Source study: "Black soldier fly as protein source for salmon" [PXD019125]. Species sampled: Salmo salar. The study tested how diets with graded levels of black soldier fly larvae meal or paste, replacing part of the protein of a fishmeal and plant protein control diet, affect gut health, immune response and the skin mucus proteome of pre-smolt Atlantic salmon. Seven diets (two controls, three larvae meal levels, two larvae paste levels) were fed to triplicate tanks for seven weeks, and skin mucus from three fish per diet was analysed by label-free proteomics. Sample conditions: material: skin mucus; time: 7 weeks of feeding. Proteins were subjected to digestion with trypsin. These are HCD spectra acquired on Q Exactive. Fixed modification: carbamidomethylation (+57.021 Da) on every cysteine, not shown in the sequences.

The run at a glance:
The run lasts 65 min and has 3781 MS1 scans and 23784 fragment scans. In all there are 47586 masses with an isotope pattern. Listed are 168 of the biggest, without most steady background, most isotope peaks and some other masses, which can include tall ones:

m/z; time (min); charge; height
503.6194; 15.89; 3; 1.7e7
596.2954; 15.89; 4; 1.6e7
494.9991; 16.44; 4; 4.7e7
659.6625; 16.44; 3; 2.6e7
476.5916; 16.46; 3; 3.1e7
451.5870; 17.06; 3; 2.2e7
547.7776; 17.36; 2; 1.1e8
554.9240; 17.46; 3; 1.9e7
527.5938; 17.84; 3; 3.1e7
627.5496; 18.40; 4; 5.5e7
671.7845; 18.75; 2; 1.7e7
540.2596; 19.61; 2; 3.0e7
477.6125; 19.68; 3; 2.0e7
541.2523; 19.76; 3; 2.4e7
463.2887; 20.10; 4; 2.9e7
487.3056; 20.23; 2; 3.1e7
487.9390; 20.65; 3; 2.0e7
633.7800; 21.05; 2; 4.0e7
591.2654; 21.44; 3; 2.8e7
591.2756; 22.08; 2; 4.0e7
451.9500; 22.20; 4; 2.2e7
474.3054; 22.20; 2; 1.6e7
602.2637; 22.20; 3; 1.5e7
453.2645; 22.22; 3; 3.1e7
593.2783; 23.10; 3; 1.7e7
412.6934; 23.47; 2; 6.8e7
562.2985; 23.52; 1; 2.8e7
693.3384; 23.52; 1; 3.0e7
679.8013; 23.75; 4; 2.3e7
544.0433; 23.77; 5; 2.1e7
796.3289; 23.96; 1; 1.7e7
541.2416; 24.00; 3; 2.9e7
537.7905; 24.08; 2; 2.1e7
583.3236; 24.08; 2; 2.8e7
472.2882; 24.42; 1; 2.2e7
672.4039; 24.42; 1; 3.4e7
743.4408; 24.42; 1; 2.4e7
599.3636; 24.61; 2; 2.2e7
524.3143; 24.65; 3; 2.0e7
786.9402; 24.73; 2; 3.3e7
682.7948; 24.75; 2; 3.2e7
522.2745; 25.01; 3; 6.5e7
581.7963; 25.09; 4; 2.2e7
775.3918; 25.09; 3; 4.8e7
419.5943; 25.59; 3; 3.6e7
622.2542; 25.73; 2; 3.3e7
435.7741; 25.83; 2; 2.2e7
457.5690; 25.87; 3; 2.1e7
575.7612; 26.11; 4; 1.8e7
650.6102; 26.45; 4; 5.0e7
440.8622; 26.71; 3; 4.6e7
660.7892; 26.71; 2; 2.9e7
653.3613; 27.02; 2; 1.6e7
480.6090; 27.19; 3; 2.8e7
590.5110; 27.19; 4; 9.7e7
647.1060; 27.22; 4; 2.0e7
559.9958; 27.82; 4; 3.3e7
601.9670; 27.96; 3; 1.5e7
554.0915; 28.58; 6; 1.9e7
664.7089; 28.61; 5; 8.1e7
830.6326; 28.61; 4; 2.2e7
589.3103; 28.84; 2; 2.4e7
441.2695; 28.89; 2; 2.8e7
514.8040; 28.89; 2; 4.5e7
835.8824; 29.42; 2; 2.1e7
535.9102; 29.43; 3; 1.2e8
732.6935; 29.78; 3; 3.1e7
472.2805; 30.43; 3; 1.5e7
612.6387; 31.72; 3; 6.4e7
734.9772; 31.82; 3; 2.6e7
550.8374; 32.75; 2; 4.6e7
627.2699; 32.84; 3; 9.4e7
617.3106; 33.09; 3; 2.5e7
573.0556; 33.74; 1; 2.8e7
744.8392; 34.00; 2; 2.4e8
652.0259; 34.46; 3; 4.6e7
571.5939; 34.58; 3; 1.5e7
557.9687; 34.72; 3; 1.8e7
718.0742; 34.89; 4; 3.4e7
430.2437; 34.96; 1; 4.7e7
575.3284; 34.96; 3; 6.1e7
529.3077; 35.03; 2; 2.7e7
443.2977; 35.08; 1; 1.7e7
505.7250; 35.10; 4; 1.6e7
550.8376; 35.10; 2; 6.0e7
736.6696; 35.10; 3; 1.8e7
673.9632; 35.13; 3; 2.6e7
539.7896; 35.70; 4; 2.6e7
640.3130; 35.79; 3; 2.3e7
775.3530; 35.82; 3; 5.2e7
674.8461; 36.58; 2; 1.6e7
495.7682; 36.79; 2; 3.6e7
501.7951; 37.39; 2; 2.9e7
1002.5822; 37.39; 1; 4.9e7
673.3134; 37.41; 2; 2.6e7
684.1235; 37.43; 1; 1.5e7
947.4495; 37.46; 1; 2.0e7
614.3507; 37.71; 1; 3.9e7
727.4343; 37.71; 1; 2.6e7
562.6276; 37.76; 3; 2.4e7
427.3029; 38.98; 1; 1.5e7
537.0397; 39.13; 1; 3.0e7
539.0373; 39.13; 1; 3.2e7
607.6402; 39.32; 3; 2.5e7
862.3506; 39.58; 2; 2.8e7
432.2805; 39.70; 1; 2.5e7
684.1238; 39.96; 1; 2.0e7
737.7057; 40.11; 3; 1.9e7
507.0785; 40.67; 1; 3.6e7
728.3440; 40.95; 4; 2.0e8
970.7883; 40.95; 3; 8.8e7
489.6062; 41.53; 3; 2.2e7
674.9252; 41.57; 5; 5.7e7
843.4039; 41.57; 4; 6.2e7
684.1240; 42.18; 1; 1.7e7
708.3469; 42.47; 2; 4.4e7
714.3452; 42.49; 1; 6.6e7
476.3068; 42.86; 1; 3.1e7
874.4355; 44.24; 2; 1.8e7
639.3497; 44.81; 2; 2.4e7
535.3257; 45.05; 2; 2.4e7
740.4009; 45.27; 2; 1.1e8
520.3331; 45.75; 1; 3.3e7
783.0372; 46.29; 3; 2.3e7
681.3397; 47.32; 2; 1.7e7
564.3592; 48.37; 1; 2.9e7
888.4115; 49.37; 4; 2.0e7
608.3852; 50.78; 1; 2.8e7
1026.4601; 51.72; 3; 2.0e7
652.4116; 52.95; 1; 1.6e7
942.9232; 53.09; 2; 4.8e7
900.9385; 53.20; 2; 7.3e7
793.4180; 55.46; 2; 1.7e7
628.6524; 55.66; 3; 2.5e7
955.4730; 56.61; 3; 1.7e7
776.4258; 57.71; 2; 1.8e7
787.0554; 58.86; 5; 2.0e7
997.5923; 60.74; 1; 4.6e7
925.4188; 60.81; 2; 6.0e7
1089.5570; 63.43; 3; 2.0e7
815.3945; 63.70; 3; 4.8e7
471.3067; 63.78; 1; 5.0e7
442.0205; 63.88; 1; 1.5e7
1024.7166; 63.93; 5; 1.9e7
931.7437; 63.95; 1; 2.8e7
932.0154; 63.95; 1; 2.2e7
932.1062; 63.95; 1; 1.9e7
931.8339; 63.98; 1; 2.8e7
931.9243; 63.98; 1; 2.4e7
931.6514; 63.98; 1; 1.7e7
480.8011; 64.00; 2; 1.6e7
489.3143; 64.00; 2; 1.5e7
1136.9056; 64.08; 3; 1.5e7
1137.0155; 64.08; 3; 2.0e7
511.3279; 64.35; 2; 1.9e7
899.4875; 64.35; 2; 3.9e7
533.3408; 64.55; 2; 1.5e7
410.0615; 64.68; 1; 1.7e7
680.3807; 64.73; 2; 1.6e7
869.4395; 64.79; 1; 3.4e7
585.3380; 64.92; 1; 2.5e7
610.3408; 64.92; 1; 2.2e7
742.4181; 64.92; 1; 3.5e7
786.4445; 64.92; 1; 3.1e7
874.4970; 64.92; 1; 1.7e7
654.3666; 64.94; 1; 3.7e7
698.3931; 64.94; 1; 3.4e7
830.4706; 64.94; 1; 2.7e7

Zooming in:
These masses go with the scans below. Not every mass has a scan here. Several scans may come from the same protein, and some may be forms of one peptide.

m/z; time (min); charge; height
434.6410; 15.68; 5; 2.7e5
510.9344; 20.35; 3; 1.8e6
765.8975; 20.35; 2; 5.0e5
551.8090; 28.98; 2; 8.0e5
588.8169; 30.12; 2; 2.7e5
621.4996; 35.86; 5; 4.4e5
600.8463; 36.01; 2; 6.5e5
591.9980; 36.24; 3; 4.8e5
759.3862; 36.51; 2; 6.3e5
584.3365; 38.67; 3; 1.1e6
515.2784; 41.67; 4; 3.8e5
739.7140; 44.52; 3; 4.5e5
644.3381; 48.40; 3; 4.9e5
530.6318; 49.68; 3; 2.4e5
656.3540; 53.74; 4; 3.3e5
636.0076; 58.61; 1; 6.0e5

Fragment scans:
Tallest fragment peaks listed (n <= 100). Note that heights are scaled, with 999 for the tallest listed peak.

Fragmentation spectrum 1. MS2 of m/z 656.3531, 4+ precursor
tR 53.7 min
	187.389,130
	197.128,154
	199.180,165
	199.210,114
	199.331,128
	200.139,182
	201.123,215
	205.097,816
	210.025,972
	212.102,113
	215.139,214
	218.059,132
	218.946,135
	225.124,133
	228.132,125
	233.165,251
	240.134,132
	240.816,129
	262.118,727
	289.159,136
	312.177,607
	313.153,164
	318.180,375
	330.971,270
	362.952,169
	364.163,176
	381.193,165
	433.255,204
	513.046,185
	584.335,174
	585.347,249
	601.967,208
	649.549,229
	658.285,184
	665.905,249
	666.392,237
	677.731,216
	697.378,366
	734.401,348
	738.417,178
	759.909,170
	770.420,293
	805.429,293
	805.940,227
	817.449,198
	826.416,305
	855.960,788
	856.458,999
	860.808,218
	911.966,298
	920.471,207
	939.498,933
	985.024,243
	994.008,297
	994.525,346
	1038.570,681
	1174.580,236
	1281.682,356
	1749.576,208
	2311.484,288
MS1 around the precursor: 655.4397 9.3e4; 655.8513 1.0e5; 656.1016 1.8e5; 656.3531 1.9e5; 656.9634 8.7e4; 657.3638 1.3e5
Likeliest peptide: GFGFILFQTAASVDKVLEQKEHR via the M+2 peak, strong
From: Heterogeneous nuclear ribonucleoprotein A/B (ROAA, B5X2K8)
Fragment matches: {"312.177": "y2", "697.378": "y5", "826.416": "y6", "939.498": "y7", "1038.570": "y8", "1281.682": "y10", "734.401": "y12^2+", "805.429": "y14^2+", "855.960": "y15^2+", "205.097": "b2", "262.118": "b3", "770.420": "b21^3+", "985.024": "y17-NH3^2+", "318.180": "int. GFI", "856.458": "y15^2+ isotope"}

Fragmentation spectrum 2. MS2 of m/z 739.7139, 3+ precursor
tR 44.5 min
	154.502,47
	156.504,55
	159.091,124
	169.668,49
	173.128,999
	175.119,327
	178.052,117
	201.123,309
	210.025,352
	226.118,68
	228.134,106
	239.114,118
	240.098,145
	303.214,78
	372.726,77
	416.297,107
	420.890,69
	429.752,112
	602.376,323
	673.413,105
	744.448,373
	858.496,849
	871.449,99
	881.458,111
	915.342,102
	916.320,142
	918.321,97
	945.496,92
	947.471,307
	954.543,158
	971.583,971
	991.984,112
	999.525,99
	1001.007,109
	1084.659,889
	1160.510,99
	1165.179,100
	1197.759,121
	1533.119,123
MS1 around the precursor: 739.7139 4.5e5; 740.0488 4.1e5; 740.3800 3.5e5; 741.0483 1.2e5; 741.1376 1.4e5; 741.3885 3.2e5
Likeliest peptide: TVQQCCENILLNAAWLKR, very strong
From: Aminopeptidase (LOC106564746, A0A1S3L7T3)
Fragment matches: {"175.119": "y1", "303.214": "y2", "416.297": "y3", "602.376": "y4", "673.413": "y5", "744.448": "y6", "372.726": "y6^2+", "858.496": "y7", "429.752": "y7^2+", "971.583": "y8", "1084.659": "y9", "1197.759": "y10", "201.123": "b2", "954.543": "y8-NH3", "173.128": "a2", "228.134": "int. VQ", "159.091": "immonium W"}

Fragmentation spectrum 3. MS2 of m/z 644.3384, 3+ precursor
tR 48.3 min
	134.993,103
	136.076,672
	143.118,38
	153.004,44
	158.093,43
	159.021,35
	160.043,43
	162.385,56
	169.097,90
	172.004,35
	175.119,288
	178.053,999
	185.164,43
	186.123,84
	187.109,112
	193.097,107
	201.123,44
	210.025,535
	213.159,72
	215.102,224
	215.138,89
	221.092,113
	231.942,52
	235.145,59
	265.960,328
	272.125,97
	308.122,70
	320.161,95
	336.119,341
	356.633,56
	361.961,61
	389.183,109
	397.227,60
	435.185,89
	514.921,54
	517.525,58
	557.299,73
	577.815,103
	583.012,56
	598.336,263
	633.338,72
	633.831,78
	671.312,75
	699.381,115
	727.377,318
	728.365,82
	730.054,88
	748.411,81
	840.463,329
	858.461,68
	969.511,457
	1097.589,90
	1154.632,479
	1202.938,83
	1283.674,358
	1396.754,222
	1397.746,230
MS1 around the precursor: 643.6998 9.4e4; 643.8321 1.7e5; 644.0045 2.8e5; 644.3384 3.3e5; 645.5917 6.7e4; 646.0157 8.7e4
Likeliest peptide: VDGYVLEGKELEFYLR via the M+1 peak, very strong
From: 40S ribosomal protein S8 (LOC106596289, A0A1S3QSP3)
Fragment matches: {"175.119": "y1", "598.336": "y4", "727.377": "y5", "840.463": "y6", "969.511": "y7", "1097.589": "y8", "1154.632": "y9", "577.815": "y9^2+", "1283.674": "y10", "1396.754": "y11", "748.411": "y12^2+", "858.461": "y14^2+", "215.102": "b2", "272.125": "b3", "435.185": "b4", "158.093": "y1-NH3", "633.338": "y10-H2O^2+", "633.831": "y10-NH3^2+", "187.109": "a2", "185.164": "int. VL-CO", "186.123": "int. GK", "193.097": "int. GY-CO", "213.159": "int. VL", "221.092": "int. GY", "320.161": "int. GYV", "336.119": "int. DGY", "136.076": "immonium Y", "1397.746": "y11 isotope"}

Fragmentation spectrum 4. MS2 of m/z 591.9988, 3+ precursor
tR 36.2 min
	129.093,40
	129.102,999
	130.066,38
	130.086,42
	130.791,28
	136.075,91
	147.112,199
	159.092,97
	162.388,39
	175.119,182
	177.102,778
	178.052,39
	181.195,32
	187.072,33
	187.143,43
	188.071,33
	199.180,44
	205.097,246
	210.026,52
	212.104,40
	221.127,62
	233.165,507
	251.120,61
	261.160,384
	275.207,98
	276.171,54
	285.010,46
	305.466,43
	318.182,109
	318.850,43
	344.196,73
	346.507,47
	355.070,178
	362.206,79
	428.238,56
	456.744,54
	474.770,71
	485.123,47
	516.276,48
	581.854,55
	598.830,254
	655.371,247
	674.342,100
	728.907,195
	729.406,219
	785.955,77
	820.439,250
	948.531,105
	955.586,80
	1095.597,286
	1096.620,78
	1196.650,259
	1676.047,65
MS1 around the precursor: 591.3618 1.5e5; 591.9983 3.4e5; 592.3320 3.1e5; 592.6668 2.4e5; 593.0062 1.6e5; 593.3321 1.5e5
Likeliest peptide: GFIFITFKEESTVKK, very strong
From: Heterogeneous nuclear ribonucleoprotein A/B (ROAA, B5X2K8)
Fragment matches: {"147.112": "y1", "275.207": "y2", "820.439": "y7", "948.531": "y8", "474.770": "y8^2+", "1095.597": "y9", "1196.650": "y10", "598.830": "y10^2+", "655.371": "y11^2+", "728.907": "y12^2+", "205.097": "b2", "318.182": "b3", "129.102": "y1-H2O", "130.086": "y1-NH3", "177.102": "a2", "233.165": "int. FI-CO", "261.160": "int. FI", "276.171": "int. FK", "344.196": "int. FIT-H2O", "362.206": "int. FIT", "729.406": "y12^2+ isotope"}

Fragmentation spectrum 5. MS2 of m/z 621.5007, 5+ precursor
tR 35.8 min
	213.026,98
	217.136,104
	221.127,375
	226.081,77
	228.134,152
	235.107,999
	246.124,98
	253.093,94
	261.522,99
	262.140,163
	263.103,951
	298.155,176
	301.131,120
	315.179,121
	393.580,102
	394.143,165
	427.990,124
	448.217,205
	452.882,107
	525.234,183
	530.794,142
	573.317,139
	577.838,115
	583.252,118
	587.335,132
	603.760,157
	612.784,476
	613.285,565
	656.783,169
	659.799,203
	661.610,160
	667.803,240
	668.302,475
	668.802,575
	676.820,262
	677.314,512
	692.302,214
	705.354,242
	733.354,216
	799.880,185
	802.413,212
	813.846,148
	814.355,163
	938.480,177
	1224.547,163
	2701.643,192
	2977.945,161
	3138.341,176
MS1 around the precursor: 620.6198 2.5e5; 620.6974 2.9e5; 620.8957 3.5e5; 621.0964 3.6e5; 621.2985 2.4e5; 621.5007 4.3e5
Likeliest peptide: no confident match

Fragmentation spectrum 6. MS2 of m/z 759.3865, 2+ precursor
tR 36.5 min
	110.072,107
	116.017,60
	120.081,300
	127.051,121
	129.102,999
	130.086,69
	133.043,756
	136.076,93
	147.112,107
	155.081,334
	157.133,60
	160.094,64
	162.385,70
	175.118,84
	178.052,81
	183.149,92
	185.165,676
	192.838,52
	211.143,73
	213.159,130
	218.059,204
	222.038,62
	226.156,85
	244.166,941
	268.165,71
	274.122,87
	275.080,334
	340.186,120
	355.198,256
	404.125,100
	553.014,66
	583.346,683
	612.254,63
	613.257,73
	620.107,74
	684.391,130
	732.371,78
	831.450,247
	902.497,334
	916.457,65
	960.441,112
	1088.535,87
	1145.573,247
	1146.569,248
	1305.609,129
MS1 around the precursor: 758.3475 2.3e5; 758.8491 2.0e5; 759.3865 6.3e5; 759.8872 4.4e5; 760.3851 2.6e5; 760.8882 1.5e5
Likeliest peptide: VLCGGEAFTPIEPK, very strong
From: 4-trimethylaminobutyraldehyde dehydrogenase (A9A1A, B5X2H6)
Fragment matches: {"147.112": "y1", "244.166": "y2", "583.346": "y5", "684.391": "y6", "831.450": "y7", "902.497": "y8", "1305.609": "y12", "213.159": "b2", "1145.573": "b11", "129.102": "y1-H2O", "130.086": "y1-NH3", "226.156": "y2-H2O", "355.198": "y3-H2O", "185.165": "a2", "183.149": "int. PI-CO", "211.143": "int. PI", "218.059": "int. CG", "274.122": "int. LC", "275.080": "int. CGG", "340.186": "int. PIE", "404.125": "int. CGGE", "120.081": "immonium F", "133.043": "immonium C(cam)", "1146.569": "b11 isotope"}

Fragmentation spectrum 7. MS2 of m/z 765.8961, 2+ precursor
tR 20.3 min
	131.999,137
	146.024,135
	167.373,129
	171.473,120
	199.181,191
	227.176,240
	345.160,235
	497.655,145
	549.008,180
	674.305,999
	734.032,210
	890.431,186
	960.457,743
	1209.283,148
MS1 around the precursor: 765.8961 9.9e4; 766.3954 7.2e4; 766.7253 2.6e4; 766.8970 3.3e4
Likeliest peptide: LLACIASKPGQCGR, weak
From: 40S ribosomal protein S8 (LOC106596289, A0A1S3QSP3), if the peptide is right
Fragment matches: {"674.305": "y6", "960.457": "y9", "227.176": "b2", "199.181": "a2", "345.160": "int. LAC"}

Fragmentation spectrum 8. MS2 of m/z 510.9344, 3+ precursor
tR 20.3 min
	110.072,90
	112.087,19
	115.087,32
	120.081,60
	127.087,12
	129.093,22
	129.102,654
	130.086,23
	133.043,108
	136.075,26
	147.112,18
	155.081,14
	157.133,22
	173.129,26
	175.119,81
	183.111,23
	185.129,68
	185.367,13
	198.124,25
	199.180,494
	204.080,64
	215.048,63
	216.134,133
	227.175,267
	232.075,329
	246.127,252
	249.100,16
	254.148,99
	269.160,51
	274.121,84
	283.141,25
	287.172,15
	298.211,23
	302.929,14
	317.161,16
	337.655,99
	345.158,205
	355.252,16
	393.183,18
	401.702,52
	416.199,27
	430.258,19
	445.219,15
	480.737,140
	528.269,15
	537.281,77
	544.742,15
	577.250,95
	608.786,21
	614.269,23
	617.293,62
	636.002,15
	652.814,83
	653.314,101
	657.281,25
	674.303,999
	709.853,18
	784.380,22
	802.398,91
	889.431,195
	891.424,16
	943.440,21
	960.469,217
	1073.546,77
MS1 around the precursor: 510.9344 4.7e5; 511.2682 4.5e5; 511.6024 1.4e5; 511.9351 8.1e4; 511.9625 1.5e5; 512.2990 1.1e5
Likeliest peptide: LLACIASKPGQCGR, very strong
From: 40S ribosomal protein S8 (LOC106596289, A0A1S3QSP3)
Fragment matches: {"175.119": "y1", "577.250": "y5", "674.303": "y6", "337.655": "y6^2+", "802.398": "y7", "401.702": "y7^2+", "889.431": "y8", "445.219": "y8^2+", "960.469": "y9", "480.737": "y9^2+", "1073.546": "y10", "537.281": "y10^2+", "617.293": "y11^2+", "652.814": "y12^2+", "227.175": "b2", "298.211": "b3", "657.281": "y6-NH3", "943.440": "y9-NH3", "528.269": "y10-H2O^2+", "608.786": "y11-NH3^2+", "199.180": "a2", "127.087": "int. PG-CO", "155.081": "int. PG", "157.133": "int. LA-CO", "185.129": "int. LA", "198.124": "int. SK-H2O", "204.080": "int. AC-CO", "216.134": "int. SK", "232.075": "int. AC", "246.127": "int. CI-CO", "269.160": "int. ASK-H2O", "274.121": "int. CI", "283.141": "int. PGQ", "287.172": "int. ASK", "345.158": "int. LAC", "416.199": "int. ACIA", "112.087": "immonium R-NH3", "133.043": "immonium C(cam)", "653.314": "y12^2+ isotope"}

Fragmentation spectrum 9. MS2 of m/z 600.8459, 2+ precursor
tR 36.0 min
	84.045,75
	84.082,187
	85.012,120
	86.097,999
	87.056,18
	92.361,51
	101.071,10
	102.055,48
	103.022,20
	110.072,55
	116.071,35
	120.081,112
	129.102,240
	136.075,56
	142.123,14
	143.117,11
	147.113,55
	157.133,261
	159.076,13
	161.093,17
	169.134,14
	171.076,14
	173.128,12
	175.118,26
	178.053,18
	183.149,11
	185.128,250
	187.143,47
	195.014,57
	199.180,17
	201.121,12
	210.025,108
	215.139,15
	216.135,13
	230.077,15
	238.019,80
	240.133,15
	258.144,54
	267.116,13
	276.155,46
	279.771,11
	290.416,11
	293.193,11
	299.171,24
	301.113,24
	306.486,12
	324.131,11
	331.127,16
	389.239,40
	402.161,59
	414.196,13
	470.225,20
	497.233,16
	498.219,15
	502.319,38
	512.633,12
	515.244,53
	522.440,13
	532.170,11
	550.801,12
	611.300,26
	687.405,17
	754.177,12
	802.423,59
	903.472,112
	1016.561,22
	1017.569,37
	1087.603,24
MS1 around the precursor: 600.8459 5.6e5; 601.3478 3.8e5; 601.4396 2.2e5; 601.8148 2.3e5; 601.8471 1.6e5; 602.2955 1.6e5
Likeliest peptide: IALTDNALIEK, very strong
From: Large ribosomal subunit protein uL30 (RL7, B5X4H4)
Fragment matches: {"147.113": "y1", "276.155": "y2", "389.239": "y3", "502.319": "y4", "687.405": "y6", "802.423": "y7", "903.472": "y8", "1016.561": "y9", "1087.603": "y10", "185.128": "b2", "129.102": "y1-H2O", "258.144": "y2-H2O", "611.300": "b6-NH3", "157.133": "a2", "187.143": "int. LT-CO", "215.139": "int. LT", "230.077": "int. DN", "299.171": "int. NAL", "301.113": "int. DNA", "331.127": "int. TDN", "402.161": "int. TDNA", "414.196": "int. DNAL", "84.045": "immonium E-H2O", "84.082": "immonium K-NH3", "86.097": "immonium L/I", "87.056": "immonium N", "102.055": "immonium E"}

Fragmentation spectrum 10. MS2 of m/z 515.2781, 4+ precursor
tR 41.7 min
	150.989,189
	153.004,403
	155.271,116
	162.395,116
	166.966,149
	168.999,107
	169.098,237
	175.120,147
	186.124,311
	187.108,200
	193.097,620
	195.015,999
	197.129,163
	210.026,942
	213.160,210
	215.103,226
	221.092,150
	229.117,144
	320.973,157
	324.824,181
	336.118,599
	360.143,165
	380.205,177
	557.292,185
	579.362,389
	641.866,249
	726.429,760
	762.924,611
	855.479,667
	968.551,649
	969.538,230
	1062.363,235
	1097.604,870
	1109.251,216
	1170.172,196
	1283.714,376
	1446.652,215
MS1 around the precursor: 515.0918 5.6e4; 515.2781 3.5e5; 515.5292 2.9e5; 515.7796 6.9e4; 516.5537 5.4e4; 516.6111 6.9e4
Likeliest peptide: VDGYVLEGKELEFYLRK, very strong
From: 40S ribosomal protein S8 (LOC106596289, A0A1S3QSP3)
Fragment matches: {"579.362": "y4", "726.429": "y5", "855.479": "y6", "968.551": "y7", "1097.604": "y8", "641.866": "y10^2+", "762.924": "y12^2+", "215.103": "b2", "187.108": "a2", "336.118": "int. DGY"}

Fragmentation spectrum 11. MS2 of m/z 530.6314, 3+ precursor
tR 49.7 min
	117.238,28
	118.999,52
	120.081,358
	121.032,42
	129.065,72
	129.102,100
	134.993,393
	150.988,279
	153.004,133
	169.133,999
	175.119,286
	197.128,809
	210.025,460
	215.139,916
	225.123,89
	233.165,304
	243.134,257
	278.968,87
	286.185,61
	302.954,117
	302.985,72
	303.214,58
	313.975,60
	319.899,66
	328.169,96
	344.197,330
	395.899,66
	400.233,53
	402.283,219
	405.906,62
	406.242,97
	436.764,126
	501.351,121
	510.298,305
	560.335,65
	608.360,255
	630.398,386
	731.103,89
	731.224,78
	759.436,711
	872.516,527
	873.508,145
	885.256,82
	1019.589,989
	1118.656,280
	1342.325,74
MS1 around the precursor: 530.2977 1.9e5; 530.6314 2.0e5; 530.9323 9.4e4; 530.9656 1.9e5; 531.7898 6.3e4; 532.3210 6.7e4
Likeliest peptide: EIMPVFLEEVVKR via the M+1 peak, very strong
From: 4-trimethylaminobutyraldehyde dehydrogenase (A9A1A, B5X2H6)
Fragment matches: {"175.119": "y1", "303.214": "y2", "402.283": "y3", "501.351": "y4", "630.398": "y5", "759.436": "y6", "872.516": "y7", "436.764": "y7^2+", "1019.589": "y8", "510.298": "y8^2+", "1118.656": "y9", "608.360": "y10^2+", "405.906": "y10^3+", "243.134": "b2", "286.185": "y2-NH3", "225.123": "b2-H2O", "215.139": "a2", "169.133": "int. PV-CO", "197.128": "int. PV", "328.169": "int. MPV", "344.197": "int. PVF", "120.081": "immonium F", "406.242": "y10^3+ isotope"}

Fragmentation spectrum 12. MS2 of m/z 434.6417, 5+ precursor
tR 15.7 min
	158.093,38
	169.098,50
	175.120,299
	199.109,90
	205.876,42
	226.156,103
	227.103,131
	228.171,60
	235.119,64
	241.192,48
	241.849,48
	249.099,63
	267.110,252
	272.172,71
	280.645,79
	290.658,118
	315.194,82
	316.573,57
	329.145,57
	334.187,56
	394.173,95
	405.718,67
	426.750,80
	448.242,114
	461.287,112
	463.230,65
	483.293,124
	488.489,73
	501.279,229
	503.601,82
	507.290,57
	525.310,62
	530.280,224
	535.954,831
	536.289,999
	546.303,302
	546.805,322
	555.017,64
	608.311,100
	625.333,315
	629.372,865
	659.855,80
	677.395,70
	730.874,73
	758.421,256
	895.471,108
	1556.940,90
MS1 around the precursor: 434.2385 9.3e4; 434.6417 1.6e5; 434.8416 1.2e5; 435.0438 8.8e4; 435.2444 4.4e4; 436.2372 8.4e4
Likeliest peptide: VKPKDGINPEPVHEPATGRK, strong
From: 4-trimethylaminobutyraldehyde dehydrogenase (A9A1A, B5X2H6)
Fragment matches: {"461.287": "y4", "629.372": "y6", "315.194": "y6^2+", "758.421": "y7", "895.471": "y8", "448.242": "y8^2+", "546.303": "y10^2+", "228.171": "b2", "426.750": "b8^2+", "334.187": "int. PVH", "463.230": "int. EPVH", "625.333": "int. PKDGIN", "546.805": "y10^2+ isotope"}

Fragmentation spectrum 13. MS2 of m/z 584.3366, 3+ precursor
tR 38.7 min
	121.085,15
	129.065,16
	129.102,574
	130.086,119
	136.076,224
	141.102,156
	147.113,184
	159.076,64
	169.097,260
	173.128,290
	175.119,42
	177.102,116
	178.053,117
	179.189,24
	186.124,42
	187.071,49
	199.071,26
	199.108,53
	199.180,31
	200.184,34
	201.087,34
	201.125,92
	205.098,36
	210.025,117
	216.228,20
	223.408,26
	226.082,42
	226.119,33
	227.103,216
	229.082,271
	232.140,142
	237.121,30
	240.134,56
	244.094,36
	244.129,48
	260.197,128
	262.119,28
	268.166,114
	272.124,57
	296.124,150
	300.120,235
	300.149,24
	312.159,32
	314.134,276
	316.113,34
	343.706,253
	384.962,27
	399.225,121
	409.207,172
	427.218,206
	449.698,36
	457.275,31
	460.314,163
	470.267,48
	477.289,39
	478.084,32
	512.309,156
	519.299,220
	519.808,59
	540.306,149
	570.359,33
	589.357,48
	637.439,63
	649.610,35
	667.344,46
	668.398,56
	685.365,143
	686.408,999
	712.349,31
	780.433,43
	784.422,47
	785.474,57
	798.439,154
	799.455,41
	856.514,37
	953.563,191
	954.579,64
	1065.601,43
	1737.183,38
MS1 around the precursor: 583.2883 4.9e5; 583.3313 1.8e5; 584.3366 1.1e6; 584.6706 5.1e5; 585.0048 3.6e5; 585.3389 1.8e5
Likeliest peptide: [Acetyl]-ADAEKKLPAVPESLLK, very strong
From: Large ribosomal subunit protein uL30 (RL7, B5X4H4)
Fragment matches: {"147.113": "y1", "260.197": "y2", "460.314": "y4", "589.357": "y5", "686.408": "y6", "343.706": "y6^2+", "785.474": "y7", "856.514": "y8", "953.563": "y9", "477.289": "y9^2+", "229.082": "b2", "300.120": "b3", "798.439": "b7", "1065.601": "b10", "129.102": "y1-H2O", "130.086": "y1-NH3", "668.398": "y6-H2O", "667.344": "b6-H2O", "780.433": "b7-H2O", "201.087": "a2", "272.124": "a3", "268.166": "int. PAV", "296.124": "int. PES-H2O", "314.134": "int. PES", "316.113": "int. DAE", "427.218": "int. PESL", "457.275": "int. AEKK", "540.306": "int. PESLL"}

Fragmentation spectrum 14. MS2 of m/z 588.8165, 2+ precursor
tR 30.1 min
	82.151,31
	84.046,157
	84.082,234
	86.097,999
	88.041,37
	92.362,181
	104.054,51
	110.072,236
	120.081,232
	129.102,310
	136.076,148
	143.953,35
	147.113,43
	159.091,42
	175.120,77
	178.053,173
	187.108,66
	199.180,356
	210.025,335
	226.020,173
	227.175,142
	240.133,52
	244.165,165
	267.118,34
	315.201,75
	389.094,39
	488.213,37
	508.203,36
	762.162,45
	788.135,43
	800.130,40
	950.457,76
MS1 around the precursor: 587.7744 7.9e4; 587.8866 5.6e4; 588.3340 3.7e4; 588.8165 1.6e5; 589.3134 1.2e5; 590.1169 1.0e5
Likeliest peptide: LLSSDFAQAPK, strong
From: Thioredoxin-like 1 (txnl1, B5DGD1)
Fragment matches: {"147.113": "y1", "244.165": "y2", "315.201": "y3", "950.457": "y9", "227.175": "b2", "129.102": "y1-H2O", "199.180": "a2", "84.046": "immonium Q-NH3", "84.082": "immonium K-NH3", "86.097": "immonium L/I", "88.041": "immonium D", "120.081": "immonium F"}

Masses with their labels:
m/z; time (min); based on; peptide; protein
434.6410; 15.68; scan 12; VKPKDGINPEPVHEPATGRK; A9A1A
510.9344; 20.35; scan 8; LLACIASKPGQCGR; 40S ribosomal protein S8 (A0A1S3QSP3)
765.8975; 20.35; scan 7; LLACIASKPGQCGR (uncertain); 40S ribosomal protein S8 (A0A1S3QSP3), if the peptide is right
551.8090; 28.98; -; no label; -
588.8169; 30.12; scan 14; LLSSDFAQAPK; txnl1
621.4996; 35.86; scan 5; no label; -
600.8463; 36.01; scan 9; IALTDNALIEK; RL7
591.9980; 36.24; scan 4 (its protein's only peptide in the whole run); GFIFITFKEESTVKK; ROAA (rests on one peptide)
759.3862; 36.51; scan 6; VLCGGEAFTPIEPK; A9A1A
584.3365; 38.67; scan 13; [Acetyl]-ADAEKKLPAVPESLLK; RL7
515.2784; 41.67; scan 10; VDGYVLEGKELEFYLRK; 40S ribosomal protein S8 (A0A1S3QSP3)
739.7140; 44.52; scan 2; TVQQCCENILLNAAWLKR; Aminopeptidase (A0A1S3L7T3)
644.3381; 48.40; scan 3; VDGYVLEGKELEFYLR via the M+1 peak; 40S ribosomal protein S8 (A0A1S3QSP3)
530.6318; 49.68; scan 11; EIMPVFLEEVVKR via the M+1 peak; A9A1A
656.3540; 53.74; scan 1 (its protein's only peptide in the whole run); GFGFILFQTAASVDKVLEQKEHR via the M+2 peak; ROAA (rests on one peptide)
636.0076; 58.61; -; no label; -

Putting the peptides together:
- Scans 1 and 4: 2 peptides of Heterogeneous nuclear ribonucleoprotein A/B (ROAA, B5X2K8). These scans cover residues 115-137 and 199-213 of its 359 residues.
- Scans 3, 8 and 10: 3 peptides of 40S ribosomal protein S8 (LOC106596289, A0A1S3QSP3). These scans cover residues 171-201 of its 208 residues. Scan 7 may belong here too.
- Scans 6, 11 and 12: 3 peptides of 4-trimethylaminobutyraldehyde dehydrogenase (A9A1A, B5X2H6). These scans cover residues 30-49, 309-321 and 363-376 of its 506 residues.
- Scans 9 and 13: 2 peptides of Large ribosomal subunit protein uL30 (RL7, B5X4H4). These scans cover residues 2-17 and 164-174 of its 245 residues.